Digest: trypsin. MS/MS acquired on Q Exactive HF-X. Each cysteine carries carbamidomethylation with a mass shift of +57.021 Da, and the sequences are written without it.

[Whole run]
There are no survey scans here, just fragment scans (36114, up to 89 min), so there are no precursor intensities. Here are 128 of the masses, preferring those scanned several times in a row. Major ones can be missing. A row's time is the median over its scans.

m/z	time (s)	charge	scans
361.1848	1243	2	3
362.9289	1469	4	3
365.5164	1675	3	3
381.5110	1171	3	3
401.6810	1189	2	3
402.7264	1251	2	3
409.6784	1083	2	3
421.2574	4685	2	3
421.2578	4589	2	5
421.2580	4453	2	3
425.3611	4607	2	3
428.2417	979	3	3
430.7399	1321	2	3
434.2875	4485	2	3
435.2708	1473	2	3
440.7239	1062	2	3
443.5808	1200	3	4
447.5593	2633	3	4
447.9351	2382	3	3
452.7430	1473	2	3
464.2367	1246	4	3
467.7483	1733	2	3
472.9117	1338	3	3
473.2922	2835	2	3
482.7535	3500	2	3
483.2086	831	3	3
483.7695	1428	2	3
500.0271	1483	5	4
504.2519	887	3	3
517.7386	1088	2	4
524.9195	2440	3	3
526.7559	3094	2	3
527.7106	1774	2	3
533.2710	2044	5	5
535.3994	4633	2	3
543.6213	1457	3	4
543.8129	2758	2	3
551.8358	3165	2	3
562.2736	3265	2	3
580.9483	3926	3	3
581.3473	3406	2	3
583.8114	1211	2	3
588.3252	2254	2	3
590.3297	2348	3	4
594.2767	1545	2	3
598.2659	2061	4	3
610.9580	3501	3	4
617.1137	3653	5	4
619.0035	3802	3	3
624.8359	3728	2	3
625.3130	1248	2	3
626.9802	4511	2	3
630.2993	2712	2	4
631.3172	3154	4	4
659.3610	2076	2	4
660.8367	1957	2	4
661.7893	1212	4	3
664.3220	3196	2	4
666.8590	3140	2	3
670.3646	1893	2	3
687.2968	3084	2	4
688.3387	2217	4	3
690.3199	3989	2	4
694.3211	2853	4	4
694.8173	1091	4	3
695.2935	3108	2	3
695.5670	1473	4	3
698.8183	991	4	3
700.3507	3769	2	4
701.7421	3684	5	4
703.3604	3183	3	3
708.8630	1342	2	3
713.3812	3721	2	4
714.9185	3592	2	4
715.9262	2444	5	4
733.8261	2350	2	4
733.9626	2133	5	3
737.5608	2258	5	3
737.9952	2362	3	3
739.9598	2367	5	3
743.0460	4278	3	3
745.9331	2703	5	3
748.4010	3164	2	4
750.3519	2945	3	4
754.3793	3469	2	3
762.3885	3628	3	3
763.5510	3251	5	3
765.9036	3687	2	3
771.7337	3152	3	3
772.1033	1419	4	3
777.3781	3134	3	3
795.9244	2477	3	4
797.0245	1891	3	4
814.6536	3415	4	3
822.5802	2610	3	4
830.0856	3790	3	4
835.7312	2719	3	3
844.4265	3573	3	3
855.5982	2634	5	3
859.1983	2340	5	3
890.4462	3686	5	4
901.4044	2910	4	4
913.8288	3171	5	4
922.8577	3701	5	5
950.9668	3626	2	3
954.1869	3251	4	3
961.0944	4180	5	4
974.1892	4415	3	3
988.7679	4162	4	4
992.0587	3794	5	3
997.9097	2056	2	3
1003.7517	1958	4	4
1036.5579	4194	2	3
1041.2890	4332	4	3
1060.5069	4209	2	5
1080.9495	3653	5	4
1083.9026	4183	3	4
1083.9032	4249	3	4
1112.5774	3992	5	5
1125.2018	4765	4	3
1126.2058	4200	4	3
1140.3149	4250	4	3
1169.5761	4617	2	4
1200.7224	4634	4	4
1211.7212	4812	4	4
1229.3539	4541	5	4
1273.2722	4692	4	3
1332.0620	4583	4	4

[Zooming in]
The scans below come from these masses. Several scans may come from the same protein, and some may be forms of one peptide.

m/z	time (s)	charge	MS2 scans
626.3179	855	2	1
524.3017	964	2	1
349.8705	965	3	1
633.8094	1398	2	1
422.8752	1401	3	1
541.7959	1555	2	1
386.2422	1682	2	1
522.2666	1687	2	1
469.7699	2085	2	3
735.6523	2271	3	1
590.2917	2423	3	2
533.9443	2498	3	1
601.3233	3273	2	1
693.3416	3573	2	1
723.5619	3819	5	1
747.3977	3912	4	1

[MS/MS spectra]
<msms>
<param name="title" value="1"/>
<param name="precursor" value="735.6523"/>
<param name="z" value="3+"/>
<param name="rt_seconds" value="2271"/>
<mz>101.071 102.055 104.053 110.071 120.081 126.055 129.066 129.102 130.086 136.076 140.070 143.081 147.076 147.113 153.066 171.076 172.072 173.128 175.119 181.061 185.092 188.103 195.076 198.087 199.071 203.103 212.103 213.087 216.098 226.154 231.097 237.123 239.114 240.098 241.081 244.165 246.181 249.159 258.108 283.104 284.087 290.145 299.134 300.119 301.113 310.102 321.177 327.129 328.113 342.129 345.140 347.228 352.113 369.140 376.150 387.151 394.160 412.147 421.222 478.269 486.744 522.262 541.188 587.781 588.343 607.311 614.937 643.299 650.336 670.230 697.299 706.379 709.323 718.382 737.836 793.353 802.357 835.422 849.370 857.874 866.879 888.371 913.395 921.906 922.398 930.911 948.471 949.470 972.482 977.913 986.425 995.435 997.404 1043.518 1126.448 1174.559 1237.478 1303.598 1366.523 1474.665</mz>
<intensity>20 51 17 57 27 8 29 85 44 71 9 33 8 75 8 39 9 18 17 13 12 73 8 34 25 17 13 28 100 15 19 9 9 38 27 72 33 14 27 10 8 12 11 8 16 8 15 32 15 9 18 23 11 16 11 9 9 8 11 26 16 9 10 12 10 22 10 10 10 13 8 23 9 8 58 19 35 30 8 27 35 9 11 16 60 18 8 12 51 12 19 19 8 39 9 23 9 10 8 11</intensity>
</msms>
Peptide candidates:
1. NTEQEEGNEMAHEVEMTVK (99%)
Peaks accounted for: 101.071 Imm-Q | 102.055 Imm-E | 104.053 Imm-M | 110.071 Imm-H | 129.102 y1-H2O | 130.086 y1-NH3 | 147.113 y1 | 172.072 int. GN | 188.103 a2 | 198.087 b2-H2O | 199.071 b2-NH3 | 203.103 int. TE-CO | 213.087 int. TE-H2O | 216.098 b2 | 231.097 int. TE | 240.098 int. EQ-H2O | 246.181 y2 | 258.108 int. EQ | 283.104 int. EGN-H2O | 301.113 int. EGN | 327.129 b3-H2O | 328.113 b3-NH3 | 345.140 b3 | 347.228 y3 | 369.140 int. EQE-H2O | 387.151 int. EQE | 478.269 y4 | 486.744 y8(2+) | 522.262 y9(2+) | 587.781 y10(2+) | 607.311 y5 | 643.299 y11-H2O(2+) | 706.379 y6 | 709.323 y12(2+) | 737.836 y13(2+) | 793.353 y14-H2O(2+) | 802.357 y14(2+) | 835.422 y7 | 857.874 y15-H2O(2+) | 866.879 y15(2+) | 921.906 y16-H2O(2+) | 922.398 y16-NH3(2+) | 930.911 y16(2+) | 972.482 y8 | 986.425 y17-H2O(2+) | 995.435 y17(2+) | 1043.518 y9 | 1174.559 y10 | 1303.598 y11 | 1474.665 y13

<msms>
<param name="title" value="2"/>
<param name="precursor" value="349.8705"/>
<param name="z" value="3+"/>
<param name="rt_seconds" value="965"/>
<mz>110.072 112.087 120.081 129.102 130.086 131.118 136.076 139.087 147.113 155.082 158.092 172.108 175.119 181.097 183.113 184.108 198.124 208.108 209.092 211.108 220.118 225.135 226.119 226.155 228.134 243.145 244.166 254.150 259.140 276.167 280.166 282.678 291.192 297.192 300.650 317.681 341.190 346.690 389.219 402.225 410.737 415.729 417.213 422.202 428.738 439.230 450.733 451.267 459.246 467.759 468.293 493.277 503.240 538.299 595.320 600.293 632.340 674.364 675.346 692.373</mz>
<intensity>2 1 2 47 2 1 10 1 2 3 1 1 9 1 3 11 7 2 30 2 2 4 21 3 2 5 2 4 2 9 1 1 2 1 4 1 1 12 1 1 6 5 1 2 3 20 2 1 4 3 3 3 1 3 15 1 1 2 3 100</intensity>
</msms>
Peptide candidates:
1. LNKPGVYTR (99%)
Peaks accounted for: 112.087 Imm-R-NH3 | 136.076 Imm-Y | 155.082 int. PG | 158.092 y1-NH3 | 175.119 y1 | 211.108 b2-NH3 | 220.118 y3(2+) | 226.155 int. KP | 228.134 b2 | 243.145 int. NK | 254.150 int. PGV | 259.140 y2-NH3 | 276.167 y2 | 346.690 y6(2+) | 402.225 y7-NH3(2+) | 410.737 y7(2+) | 417.213 int. PGVY | 422.202 y3-NH3 | 439.230 y3 | 459.246 y8-NH3(2+) | 467.759 y8(2+) | 493.277 b5-NH3 | 538.299 y4 | 595.320 y5 | 674.364 y6-H2O | 675.346 y6-NH3 | 692.373 y6

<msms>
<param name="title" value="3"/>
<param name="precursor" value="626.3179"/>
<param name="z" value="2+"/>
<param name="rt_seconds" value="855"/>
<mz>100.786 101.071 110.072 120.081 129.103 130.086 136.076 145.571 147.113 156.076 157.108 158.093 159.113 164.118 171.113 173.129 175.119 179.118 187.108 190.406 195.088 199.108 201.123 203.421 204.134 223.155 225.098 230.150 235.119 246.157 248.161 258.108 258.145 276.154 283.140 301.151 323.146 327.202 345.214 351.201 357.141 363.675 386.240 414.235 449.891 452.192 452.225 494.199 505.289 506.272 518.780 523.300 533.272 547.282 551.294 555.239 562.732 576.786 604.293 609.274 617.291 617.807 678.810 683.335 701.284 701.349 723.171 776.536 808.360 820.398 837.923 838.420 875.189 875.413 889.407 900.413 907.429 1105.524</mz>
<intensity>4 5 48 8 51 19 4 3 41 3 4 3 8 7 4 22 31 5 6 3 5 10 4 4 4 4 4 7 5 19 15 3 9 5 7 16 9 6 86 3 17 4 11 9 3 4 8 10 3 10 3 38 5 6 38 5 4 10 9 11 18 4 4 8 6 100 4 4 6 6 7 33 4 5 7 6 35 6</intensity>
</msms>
Peptide candidates:
1. VSNLHPGSDPTK (99%)
Peaks accounted for: 110.072 Imm-H | 129.103 y1-H2O | 130.086 y1-NH3 | 147.113 y1 | 159.113 a2 | 171.113 int. PT-CO | 187.108 b2 | 199.108 int. PT | 230.150 y2-H2O | 235.119 int. HP | 248.161 y2 | 283.140 b3-H2O | 301.151 b3 | 327.202 y3-H2O | 345.214 y3 | 357.141 int. PGSD | 386.240 a4 | 414.235 b4 | 452.225 int. SNLH | 523.300 a5 | 533.272 y10(2+) | 551.294 b5 | 555.239 int. PGSDPT | 576.786 y11(2+) | 604.293 y6 | 617.807 p-NH3(2+) | 683.335 y7-H2O | 701.349 y7 | 820.398 y8-H2O | 907.429 b9 | 1105.524 b11

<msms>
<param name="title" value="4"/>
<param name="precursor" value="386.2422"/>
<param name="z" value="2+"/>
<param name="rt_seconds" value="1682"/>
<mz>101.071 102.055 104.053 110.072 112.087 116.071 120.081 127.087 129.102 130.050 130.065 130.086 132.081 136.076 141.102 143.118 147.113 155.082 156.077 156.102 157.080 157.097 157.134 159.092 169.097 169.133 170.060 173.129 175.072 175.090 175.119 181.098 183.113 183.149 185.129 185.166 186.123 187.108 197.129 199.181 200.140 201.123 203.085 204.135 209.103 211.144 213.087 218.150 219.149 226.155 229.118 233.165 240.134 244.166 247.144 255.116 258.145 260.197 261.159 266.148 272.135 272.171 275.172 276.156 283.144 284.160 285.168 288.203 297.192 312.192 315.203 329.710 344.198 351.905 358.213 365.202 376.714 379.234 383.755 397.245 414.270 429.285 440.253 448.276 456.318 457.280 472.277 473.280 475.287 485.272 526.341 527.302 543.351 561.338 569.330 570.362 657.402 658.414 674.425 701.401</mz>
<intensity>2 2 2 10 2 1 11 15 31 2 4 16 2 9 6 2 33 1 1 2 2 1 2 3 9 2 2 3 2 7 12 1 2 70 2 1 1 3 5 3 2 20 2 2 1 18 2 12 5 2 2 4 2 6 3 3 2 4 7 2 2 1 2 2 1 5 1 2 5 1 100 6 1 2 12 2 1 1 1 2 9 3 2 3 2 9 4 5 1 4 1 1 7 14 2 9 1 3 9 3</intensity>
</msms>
Peptide candidates:
1. PIFVPAK (99%)
Peaks accounted for: 120.081 Imm-F | 129.102 y1-H2O | 130.086 y1-NH3 | 141.102 int. PA-CO | 147.113 y1 | 169.097 int. PA | 169.133 int. VP-CO | 183.149 a2 | 197.129 int. VP | 200.140 y2-H2O | 201.123 y2-NH3 | 211.144 b2 | 218.150 y2 | 219.149 int. FV-CO | 233.165 int. IF-CO | 247.144 int. FV | 261.159 int. IF | 297.192 y3-H2O | 315.203 y3 | 344.198 int. FVP | 358.213 b3 | 397.245 y4-NH3 | 414.270 y4 | 429.285 a4 | 457.280 b4 | 561.338 y5 | 657.402 y6-NH3 | 674.425 y6

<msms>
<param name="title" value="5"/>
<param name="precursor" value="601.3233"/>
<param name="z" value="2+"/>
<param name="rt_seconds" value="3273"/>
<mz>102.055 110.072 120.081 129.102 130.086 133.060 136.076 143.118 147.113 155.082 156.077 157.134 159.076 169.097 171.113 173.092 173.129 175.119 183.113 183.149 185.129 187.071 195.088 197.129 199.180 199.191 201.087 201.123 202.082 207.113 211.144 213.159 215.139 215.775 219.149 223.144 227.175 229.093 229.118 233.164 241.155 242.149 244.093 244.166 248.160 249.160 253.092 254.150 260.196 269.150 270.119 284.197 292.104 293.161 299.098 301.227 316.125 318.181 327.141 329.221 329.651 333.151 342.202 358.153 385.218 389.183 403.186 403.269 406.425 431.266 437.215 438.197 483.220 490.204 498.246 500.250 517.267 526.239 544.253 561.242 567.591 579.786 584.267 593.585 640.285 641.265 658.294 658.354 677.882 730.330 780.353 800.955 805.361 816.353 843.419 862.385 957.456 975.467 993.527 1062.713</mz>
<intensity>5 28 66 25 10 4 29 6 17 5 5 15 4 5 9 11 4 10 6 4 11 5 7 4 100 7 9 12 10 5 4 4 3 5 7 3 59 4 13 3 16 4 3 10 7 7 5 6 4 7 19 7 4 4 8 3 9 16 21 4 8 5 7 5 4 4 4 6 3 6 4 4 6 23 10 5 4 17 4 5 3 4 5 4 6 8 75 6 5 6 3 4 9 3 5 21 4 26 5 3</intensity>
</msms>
Peptide candidates:
1. LIIGFPAYGHN (99%)
Peaks accounted for: 110.072 Imm-H | 120.081 Imm-F | 133.060 y1 | 136.076 Imm-Y | 143.118 int. IG-CO | 169.097 int. PA | 171.113 int. IG | 195.088 int. GH | 199.180 a2 | 227.175 b2 | 253.092 y2-NH3 | 270.119 y2 | 284.197 int. IIG | 318.181 int. IGF | 327.141 y3 | 329.651 y6(2+) | 358.153 int. YGH | 389.183 int. PAYG | 403.186 y7(2+) | 431.266 int. IIGF | 490.204 y4 | 526.239 int. PAYGH | 561.242 y5 | 641.265 y6-NH3 | 658.294 y6 | 805.361 y7 | 862.385 y8 | 975.467 y9

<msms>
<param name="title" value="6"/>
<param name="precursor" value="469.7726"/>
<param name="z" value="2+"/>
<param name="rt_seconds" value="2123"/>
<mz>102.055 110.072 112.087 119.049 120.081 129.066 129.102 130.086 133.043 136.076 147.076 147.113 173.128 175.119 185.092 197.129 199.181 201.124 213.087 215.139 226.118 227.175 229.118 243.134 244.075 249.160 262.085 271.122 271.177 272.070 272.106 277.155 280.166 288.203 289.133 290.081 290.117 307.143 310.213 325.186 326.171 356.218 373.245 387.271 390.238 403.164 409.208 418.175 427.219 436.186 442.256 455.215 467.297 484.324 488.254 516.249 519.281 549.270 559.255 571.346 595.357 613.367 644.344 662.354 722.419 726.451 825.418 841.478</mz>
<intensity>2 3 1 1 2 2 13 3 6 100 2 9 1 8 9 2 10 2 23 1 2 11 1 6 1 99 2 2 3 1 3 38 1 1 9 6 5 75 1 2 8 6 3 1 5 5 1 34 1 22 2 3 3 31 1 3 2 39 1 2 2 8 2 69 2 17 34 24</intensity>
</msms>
Peptide candidates:
1. PDLEPVLR (90%)
Peaks accounted for: 102.055 Imm-E | 112.087 Imm-R-NH3 | 175.119 y1 | 185.092 a2 | 213.087 b2 | 271.177 y2-NH3 | 288.203 y2 | 326.171 b3 | 387.271 y3 | 427.219 a4 | 455.215 b4 | 467.297 y4-NH3 | 484.324 y4 | 595.357 y5-H2O | 613.367 y5 | 726.451 y6 | 841.478 y7

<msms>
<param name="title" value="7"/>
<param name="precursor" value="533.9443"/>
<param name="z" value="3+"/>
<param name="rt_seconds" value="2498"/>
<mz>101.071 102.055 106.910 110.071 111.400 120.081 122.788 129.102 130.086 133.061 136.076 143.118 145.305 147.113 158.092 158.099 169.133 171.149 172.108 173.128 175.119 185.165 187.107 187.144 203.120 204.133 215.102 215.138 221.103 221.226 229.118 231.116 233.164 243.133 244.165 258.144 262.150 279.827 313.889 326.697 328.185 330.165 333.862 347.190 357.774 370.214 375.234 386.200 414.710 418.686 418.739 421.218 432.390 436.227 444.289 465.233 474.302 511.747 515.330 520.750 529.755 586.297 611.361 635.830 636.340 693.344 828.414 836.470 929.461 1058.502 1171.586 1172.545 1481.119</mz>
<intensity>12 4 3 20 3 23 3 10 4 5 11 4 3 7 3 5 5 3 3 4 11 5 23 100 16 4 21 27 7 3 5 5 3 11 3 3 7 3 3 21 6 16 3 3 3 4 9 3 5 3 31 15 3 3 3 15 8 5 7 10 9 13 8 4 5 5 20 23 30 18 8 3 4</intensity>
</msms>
Peptide candidates:
1. TLDVLETGCHVLSR (99%)
Peaks accounted for: 102.055 Imm-E | 110.071 Imm-H | 158.092 y1-NH3 | 175.119 y1 | 187.107 int. DV-CO | 187.144 a2 | 215.102 int. DV | 215.138 b2 | 229.118 int. LD | 243.133 int. LE | 262.150 y2 | 328.185 int. LDV | 330.165 b3 | 375.234 y3 | 386.200 y6(2+) | 414.710 y7(2+) | 465.233 y8(2+) | 474.302 y4 | 520.750 y9-H2O(2+) | 529.755 y9(2+) | 586.297 y10(2+) | 611.361 y5 | 635.830 y11(2+) | 693.344 y12(2+) | 828.414 y7 | 929.461 y8 | 1058.502 y9 | 1171.586 y10

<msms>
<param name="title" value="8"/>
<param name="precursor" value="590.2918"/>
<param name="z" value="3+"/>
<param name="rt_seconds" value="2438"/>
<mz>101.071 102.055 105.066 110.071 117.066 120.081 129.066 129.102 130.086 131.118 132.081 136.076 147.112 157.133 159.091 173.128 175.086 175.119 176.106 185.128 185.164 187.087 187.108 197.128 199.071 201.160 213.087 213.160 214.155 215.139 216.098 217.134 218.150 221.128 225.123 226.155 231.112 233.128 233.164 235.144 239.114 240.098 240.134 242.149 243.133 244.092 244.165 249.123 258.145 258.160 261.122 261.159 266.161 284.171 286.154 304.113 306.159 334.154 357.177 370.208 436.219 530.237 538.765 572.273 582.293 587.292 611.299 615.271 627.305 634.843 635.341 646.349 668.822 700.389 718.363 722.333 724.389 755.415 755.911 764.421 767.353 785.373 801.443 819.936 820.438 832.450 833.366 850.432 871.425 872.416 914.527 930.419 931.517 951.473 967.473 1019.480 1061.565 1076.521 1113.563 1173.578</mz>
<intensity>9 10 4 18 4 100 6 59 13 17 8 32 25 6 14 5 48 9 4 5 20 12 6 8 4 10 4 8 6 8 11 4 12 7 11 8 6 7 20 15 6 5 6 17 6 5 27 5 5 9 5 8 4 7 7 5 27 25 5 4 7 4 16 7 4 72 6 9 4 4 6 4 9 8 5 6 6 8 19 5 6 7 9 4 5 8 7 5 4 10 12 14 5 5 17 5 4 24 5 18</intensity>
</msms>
Peptide candidates:
1. FWVYPPEKGEEYPK (99%)
Peaks accounted for: 102.055 Imm-E | 120.081 Imm-F | 129.102 y1-H2O | 130.086 y1-NH3 | 136.076 Imm-Y | 147.112 y1 | 159.091 Imm-W | 226.155 y2-H2O | 244.165 y2 | 306.159 a2 | 334.154 b2 | 538.765 y9(2+) | 587.292 y10(2+) | 668.822 y11(2+) | 718.363 y12(2+) | 722.333 y6 | 850.432 y7 | 1076.521 y9 | 1173.578 y10

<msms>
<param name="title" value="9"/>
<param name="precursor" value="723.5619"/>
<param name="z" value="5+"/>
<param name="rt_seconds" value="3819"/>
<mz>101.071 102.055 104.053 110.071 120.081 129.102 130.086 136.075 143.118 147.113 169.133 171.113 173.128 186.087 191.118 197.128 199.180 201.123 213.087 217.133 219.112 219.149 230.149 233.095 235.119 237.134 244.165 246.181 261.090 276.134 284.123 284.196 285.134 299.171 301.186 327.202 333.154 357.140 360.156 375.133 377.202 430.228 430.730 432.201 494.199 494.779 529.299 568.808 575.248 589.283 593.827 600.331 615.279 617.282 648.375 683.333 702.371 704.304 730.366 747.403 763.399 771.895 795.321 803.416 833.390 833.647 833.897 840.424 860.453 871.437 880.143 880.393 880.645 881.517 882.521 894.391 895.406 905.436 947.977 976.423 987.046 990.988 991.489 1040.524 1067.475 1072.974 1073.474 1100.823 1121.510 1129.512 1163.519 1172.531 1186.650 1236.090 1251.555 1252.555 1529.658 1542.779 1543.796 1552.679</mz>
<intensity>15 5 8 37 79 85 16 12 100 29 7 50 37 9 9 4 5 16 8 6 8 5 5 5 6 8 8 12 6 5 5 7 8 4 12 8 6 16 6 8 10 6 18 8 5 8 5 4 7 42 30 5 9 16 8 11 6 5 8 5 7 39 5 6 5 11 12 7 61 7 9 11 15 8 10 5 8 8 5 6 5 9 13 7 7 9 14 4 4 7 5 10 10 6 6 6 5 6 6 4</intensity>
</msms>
Peptide candidates:
1. GLLGQFFHPFDFQVSDVHPGSDPTKPDATMVVK (90%)
Peaks accounted for: 101.071 Imm-Q | 104.053 Imm-M | 110.071 Imm-H | 120.081 Imm-F | 129.102 y1-H2O | 130.086 y1-NH3 | 143.118 a2 | 147.113 y1 | 171.113 b2 | 173.128 y3(2+) | 186.087 int. GQ | 213.087 int. DP | 230.149 int. TK | 233.095 int. TM | 235.119 int. HP | 237.134 int. VH | 246.181 y2 | 276.134 int. QF | 284.123 int. PDA | 284.196 b3 | 285.134 int. FH | 299.171 int. LGQ | 327.202 int. PTK | 333.154 int. GQF | 357.140 int. PGSD | 360.156 int. PFD | 430.730 y8(2+) | 432.201 int. FFH | 494.779 y9(2+) | 593.827 y11(2+) | 615.279 int. PDATMV | 648.375 y6 | 771.895 y15(2+) | 840.424 y16(2+) | 860.453 y8 | 905.436 y25(3+) | 990.988 y19(2+) | 991.489 y19(2+) M+1 | 1040.524 y20(2+) | 1186.650 y11 | 1542.779 y15

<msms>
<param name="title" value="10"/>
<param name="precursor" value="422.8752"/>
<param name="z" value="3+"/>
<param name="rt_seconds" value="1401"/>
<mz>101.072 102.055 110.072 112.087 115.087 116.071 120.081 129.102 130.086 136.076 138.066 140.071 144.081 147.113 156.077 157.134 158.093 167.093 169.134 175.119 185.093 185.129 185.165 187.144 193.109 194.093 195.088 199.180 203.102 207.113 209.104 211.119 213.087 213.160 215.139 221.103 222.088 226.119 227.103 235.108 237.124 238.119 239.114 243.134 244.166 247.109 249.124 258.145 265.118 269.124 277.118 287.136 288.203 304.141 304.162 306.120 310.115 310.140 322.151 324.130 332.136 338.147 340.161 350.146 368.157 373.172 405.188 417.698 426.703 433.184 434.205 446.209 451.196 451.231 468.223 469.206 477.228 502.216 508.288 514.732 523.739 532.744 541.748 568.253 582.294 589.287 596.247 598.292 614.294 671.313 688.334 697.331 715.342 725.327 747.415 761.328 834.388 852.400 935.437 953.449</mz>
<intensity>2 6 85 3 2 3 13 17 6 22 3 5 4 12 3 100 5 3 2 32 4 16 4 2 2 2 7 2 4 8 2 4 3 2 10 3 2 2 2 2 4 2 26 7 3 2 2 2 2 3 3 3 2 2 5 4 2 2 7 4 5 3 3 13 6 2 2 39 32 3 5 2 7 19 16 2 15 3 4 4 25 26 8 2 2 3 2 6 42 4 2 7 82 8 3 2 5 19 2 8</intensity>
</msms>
Peptide candidates:
1. ALETHTYFER (99%)
Peaks accounted for: 102.055 Imm-E | 110.072 Imm-H | 112.087 Imm-R-NH3 | 120.081 Imm-F | 136.076 Imm-Y | 157.134 a2 | 158.093 y1-NH3 | 175.119 y1 | 185.129 b2 | 211.119 int. TH-CO | 215.139 int. LE-CO | 221.103 int. TH-H2O | 226.119 y3(2+) | 237.124 int. TY-CO | 239.114 int. TH | 243.134 int. LE | 247.109 int. TY-H2O | 249.124 int. FE-CO | 265.118 int. TY | 277.118 int. FE | 287.136 y2-NH3 | 304.162 y2 | 322.151 int. THT-H2O | 340.161 int. THT | 350.146 int. ETH-H2O | 368.157 int. ETH | 417.698 y6-H2O(2+) | 426.703 y6(2+) | 434.205 y3-NH3 | 451.231 y3 | 468.223 y7-H2O(2+) | 469.206 int. ETHT | 477.228 y7(2+) | 532.744 y8-H2O(2+) | 541.748 y8(2+) | 589.287 y9-H2O(2+) | 598.292 y9(2+) | 614.294 y4 | 697.331 y5-H2O | 715.342 y5 | 834.388 y6-H2O | 852.400 y6 | 935.437 y7-H2O | 953.449 y7

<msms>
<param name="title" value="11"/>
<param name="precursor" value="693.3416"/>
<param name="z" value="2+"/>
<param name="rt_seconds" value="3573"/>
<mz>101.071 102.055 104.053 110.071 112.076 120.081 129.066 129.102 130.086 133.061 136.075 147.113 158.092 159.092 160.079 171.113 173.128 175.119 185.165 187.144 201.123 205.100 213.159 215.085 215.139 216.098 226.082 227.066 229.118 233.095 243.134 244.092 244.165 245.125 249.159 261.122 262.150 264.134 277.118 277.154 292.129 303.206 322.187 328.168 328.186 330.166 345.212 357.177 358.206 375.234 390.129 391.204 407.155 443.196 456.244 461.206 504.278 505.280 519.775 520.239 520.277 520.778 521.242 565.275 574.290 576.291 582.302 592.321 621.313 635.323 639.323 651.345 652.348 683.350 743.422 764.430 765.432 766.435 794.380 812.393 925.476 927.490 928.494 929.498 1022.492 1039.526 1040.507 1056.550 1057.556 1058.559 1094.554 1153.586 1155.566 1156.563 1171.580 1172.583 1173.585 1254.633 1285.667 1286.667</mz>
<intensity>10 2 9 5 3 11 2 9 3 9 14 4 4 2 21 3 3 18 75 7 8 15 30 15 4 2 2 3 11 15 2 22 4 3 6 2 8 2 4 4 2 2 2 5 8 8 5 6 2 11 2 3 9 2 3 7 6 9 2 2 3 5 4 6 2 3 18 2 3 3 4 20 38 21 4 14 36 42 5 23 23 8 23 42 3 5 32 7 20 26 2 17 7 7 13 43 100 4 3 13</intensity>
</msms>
Peptide candidates:
1. MTLDLETPYFR (99%)
Peaks accounted for: 102.055 Imm-E | 104.053 Imm-M | 120.081 Imm-F | 136.075 Imm-Y | 158.092 y1-NH3 | 175.119 y1 | 205.100 a2 | 215.085 b2-H2O | 233.095 b2 | 322.187 y2 | 328.168 b3-H2O | 330.166 int. TLD | 443.196 b4-H2O | 461.206 b4 | 565.275 y4-NH3 | 574.290 b5 | 582.302 y4 | 683.350 y5 | 794.380 y6-H2O | 812.393 y6 | 925.476 y7 | 1022.492 y8-H2O | 1040.507 y8 | 1153.586 y9 | 1254.633 y10

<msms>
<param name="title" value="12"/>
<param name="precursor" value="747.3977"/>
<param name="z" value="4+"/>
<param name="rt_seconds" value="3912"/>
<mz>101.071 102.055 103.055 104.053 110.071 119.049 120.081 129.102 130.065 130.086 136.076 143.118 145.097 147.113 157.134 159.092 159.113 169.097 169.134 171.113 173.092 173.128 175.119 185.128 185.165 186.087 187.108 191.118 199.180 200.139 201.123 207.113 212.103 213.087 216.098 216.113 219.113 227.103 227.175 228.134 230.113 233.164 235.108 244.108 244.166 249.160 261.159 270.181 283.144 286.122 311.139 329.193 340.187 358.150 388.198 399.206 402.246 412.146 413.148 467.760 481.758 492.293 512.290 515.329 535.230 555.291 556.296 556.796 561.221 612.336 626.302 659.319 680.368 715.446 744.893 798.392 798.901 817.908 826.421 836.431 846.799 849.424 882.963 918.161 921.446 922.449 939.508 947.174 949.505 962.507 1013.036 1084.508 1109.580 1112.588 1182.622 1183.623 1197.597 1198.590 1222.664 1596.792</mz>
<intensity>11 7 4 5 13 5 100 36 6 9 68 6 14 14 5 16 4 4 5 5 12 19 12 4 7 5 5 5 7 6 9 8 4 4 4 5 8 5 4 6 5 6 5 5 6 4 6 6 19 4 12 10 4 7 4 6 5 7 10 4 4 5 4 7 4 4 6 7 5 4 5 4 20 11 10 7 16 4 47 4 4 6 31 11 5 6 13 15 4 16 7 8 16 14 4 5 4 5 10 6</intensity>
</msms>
Peptide candidates:
1. FSVDRPFLFLIYEHRTSCLLFLGR (99%)
Peaks accounted for: 102.055 Imm-E | 110.071 Imm-H | 120.081 Imm-F | 136.076 Imm-Y | 143.118 int. LG-CO | 159.113 int. SV-CO | 169.097 int. SV-H2O | 171.113 int. LG | 175.119 y1 | 187.108 int. SV | 199.180 int. LI-CO | 207.113 a2 | 227.175 int. LI | 233.164 int. FL-CO | 235.108 b2 | 261.159 int. FL | 481.758 b8(2+) | 492.293 y4 | 555.291 b9(2+) | 680.368 y11(2+) | 744.893 y12(2+) | 817.908 y13-NH3(2+) | 826.421 y13(2+) | 846.799 y20(3+) | 849.424 b7 | 882.963 b14(2+) | 918.161 y22(3+) | 939.508 y15(2+) | 947.174 y23(3+) | 962.507 b8 | 1013.036 y16(2+) | 1109.580 b9 | 1222.664 b10

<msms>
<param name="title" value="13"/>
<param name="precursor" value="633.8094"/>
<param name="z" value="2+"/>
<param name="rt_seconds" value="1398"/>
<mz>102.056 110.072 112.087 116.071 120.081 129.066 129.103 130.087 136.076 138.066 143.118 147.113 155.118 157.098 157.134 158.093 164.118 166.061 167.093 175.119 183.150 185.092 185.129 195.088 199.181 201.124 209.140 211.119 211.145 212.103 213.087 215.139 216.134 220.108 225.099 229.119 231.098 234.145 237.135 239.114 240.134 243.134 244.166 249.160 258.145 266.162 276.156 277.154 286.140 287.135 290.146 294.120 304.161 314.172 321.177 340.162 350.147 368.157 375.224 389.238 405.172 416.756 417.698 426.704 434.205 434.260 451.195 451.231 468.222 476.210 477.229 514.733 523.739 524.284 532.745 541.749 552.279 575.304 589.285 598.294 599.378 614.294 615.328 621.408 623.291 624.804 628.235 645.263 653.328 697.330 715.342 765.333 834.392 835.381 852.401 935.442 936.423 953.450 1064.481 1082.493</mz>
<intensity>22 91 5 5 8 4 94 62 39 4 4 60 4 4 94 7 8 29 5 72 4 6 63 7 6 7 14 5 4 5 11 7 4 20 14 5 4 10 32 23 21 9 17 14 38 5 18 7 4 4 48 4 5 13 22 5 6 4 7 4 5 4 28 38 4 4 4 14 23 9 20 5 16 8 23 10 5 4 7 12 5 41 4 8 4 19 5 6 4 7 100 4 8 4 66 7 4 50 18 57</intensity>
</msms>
The same neutral mass as scan 10, at another charge and at about the same time. Recurring here: that scan's y4, y5, y6, y6(2+), y7, y7(2+), y8(2+) and y9(2+).
Peptide candidates:
1. ALETHTYFER (99%)
Peaks accounted for: 102.056 Imm-E | 110.072 Imm-H | 112.087 Imm-R-NH3 | 120.081 Imm-F | 136.076 Imm-Y | 157.134 a2 | 158.093 y1-NH3 | 175.119 y1 | 185.129 b2 | 211.119 int. TH-CO | 213.087 int. ET-H2O | 215.139 int. LE-CO | 231.098 int. ET | 239.114 int. TH | 243.134 int. LE | 287.135 y2-NH3 | 304.161 y2 | 314.172 b3 | 340.162 int. THT | 350.147 int. ETH-H2O | 368.157 int. ETH | 417.698 y6-H2O(2+) | 426.704 y6(2+) | 434.205 y3-NH3 | 451.231 y3 | 468.222 y7-H2O(2+) | 477.229 y7(2+) | 524.284 a5 | 532.745 y8-H2O(2+) | 541.749 y8(2+) | 552.279 b5 | 589.285 y9-H2O(2+) | 598.294 y9(2+) | 614.294 y4 | 624.804 p-H2O(2+) | 653.328 b6 | 697.330 y5-H2O | 715.342 y5 | 834.392 y6-H2O | 835.381 y6-NH3 | 852.401 y6 | 935.442 y7-H2O | 936.423 y7-NH3 | 953.450 y7 | 1064.481 y8-H2O | 1082.493 y8

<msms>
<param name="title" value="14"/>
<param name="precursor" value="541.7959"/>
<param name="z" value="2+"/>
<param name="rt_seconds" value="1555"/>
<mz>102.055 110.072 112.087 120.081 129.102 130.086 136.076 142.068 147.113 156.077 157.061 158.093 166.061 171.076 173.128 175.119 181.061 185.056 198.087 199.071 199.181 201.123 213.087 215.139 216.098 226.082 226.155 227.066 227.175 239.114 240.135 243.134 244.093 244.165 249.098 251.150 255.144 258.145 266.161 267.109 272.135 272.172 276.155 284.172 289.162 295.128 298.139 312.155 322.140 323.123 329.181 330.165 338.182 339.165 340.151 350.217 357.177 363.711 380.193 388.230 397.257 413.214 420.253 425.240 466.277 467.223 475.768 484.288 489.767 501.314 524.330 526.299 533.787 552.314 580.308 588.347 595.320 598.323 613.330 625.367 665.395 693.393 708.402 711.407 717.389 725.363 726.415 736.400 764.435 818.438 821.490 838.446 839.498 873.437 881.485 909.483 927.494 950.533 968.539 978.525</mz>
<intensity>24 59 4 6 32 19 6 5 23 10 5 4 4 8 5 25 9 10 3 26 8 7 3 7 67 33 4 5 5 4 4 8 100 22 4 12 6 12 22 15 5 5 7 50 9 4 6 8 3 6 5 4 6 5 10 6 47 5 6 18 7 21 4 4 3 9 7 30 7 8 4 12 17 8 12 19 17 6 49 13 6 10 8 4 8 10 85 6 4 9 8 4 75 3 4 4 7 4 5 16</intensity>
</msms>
Peptide candidates:
1. NELLESLHK (99%)
Peaks accounted for: 102.055 Imm-E | 110.072 Imm-H | 129.102 y1-H2O | 130.086 y1-NH3 | 147.113 y1 | 173.128 int. SL-CO | 199.181 int. LL-CO | 201.123 int. SL | 215.139 int. EL-CO | 216.098 a2 | 226.082 b2-H2O | 227.066 b2-NH3 | 227.175 int. LL | 243.134 int. EL | 244.093 b2 | 251.150 int. LH | 266.161 y2-H2O | 284.172 y2 | 312.155 int. LES-H2O | 329.181 a3 | 330.165 int. LES | 338.182 int. SLH | 339.165 b3-H2O | 340.151 b3-NH3 | 357.177 b3 | 363.711 y6(2+) | 397.257 y3 | 420.253 y7(2+) | 466.277 y4-H2O | 467.223 int. ESLH | 475.768 y8-H2O(2+) | 484.288 y4 | 595.320 y5-H2O | 613.330 y5 | 708.402 y6-H2O | 726.415 y6 | 821.490 y7-H2O | 839.498 y7 | 950.533 y8-H2O | 968.539 y8

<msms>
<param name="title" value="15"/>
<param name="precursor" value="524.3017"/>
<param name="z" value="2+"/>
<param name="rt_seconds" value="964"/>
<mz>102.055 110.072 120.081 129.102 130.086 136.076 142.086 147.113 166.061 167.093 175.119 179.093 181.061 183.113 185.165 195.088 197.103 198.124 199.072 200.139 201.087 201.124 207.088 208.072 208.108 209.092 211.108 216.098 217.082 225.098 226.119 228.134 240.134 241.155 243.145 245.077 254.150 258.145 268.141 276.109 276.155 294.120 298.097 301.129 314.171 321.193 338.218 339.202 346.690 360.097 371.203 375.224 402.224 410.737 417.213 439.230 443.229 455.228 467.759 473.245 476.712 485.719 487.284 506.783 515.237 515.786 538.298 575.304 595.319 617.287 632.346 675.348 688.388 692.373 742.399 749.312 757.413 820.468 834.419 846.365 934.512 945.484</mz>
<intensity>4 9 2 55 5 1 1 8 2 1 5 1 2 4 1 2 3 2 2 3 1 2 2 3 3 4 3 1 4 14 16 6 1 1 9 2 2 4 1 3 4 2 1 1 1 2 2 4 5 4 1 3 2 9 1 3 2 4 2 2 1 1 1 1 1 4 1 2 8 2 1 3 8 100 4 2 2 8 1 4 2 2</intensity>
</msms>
Same neutral mass as scan 2, in a different charge state and at about the same time. Shared peaks include that scan's y1, y3, y4, y5, y6, y6(2+), y7(2+) and y8(2+).
Peptide candidates:
1. LNKPGVYTR (99%)
Peaks accounted for: 136.076 Imm-Y | 175.119 y1 | 200.139 a2 | 211.108 b2-NH3 | 228.134 b2 | 243.145 int. NK | 254.150 int. PGV | 338.218 b3-H2O | 339.202 b3-NH3 | 346.690 y6(2+) | 402.224 y7-NH3(2+) | 410.737 y7(2+) | 417.213 int. PGVY | 439.230 y3 | 467.759 y8(2+) | 515.786 p-NH3(2+) | 538.298 y4 | 595.319 y5 | 675.348 y6-NH3 | 692.373 y6 | 820.468 y7 | 934.512 y8

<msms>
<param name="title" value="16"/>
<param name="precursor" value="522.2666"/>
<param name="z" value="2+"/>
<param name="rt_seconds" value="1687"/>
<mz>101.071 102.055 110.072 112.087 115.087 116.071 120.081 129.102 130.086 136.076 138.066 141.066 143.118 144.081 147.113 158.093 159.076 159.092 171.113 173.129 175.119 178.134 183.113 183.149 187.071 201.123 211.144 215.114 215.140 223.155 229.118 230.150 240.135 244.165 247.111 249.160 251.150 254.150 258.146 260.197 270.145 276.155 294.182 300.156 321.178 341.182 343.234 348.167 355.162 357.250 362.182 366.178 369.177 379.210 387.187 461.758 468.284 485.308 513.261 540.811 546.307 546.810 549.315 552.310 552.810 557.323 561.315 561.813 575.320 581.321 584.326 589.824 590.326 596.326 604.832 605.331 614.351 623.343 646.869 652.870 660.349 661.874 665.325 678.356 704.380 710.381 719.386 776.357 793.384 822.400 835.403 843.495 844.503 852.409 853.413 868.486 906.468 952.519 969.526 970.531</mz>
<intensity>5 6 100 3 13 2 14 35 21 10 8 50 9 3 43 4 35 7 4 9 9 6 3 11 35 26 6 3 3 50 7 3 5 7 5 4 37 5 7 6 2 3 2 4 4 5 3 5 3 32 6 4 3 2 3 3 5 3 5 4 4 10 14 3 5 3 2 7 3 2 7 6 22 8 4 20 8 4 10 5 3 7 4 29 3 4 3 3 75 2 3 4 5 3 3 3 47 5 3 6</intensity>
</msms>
Peptide candidates:
1. HLDEGLFGR (99%)
Peaks accounted for: 102.055 Imm-E | 110.072 Imm-H | 112.087 Imm-R-NH3 | 120.081 Imm-F | 158.093 y1-NH3 | 175.119 y1 | 215.114 y2-NH3 | 223.155 a2 | 251.150 b2 | 300.156 int. EGL | 348.167 b3-H2O | 362.182 y3-NH3 | 366.178 b3 | 379.210 y3 | 513.261 p-H2O(2+) | 549.315 y5 | 660.349 y6-H2O | 665.325 b6 | 678.356 y6 | 776.357 y7-NH3 | 793.384 y7 | 906.468 y8

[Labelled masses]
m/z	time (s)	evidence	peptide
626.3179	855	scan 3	VSNLHPGSDPTK
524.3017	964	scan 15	LNKPGVYTR
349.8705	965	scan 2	LNKPGVYTR
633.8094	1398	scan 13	ALETHTYFER
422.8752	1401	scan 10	ALETHTYFER
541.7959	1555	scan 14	NELLESLHK
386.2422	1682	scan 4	PIFVPAK
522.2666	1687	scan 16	HLDEGLFGR
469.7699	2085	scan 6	PDLEPVLR
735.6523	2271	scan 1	NTEQEEGNEMAHEVEMTVK
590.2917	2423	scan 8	FWVYPPEKGEEYPK
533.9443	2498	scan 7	TLDVLETGCHVLSR
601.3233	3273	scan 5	LIIGFPAYGHN
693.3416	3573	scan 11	MTLDLETPYFR
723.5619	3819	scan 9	GLLGQFFHPFDFQVSDVHPGSDPTKPDATMVVK
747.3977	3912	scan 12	FSVDRPFLFLIYEHRTSCLLFLGR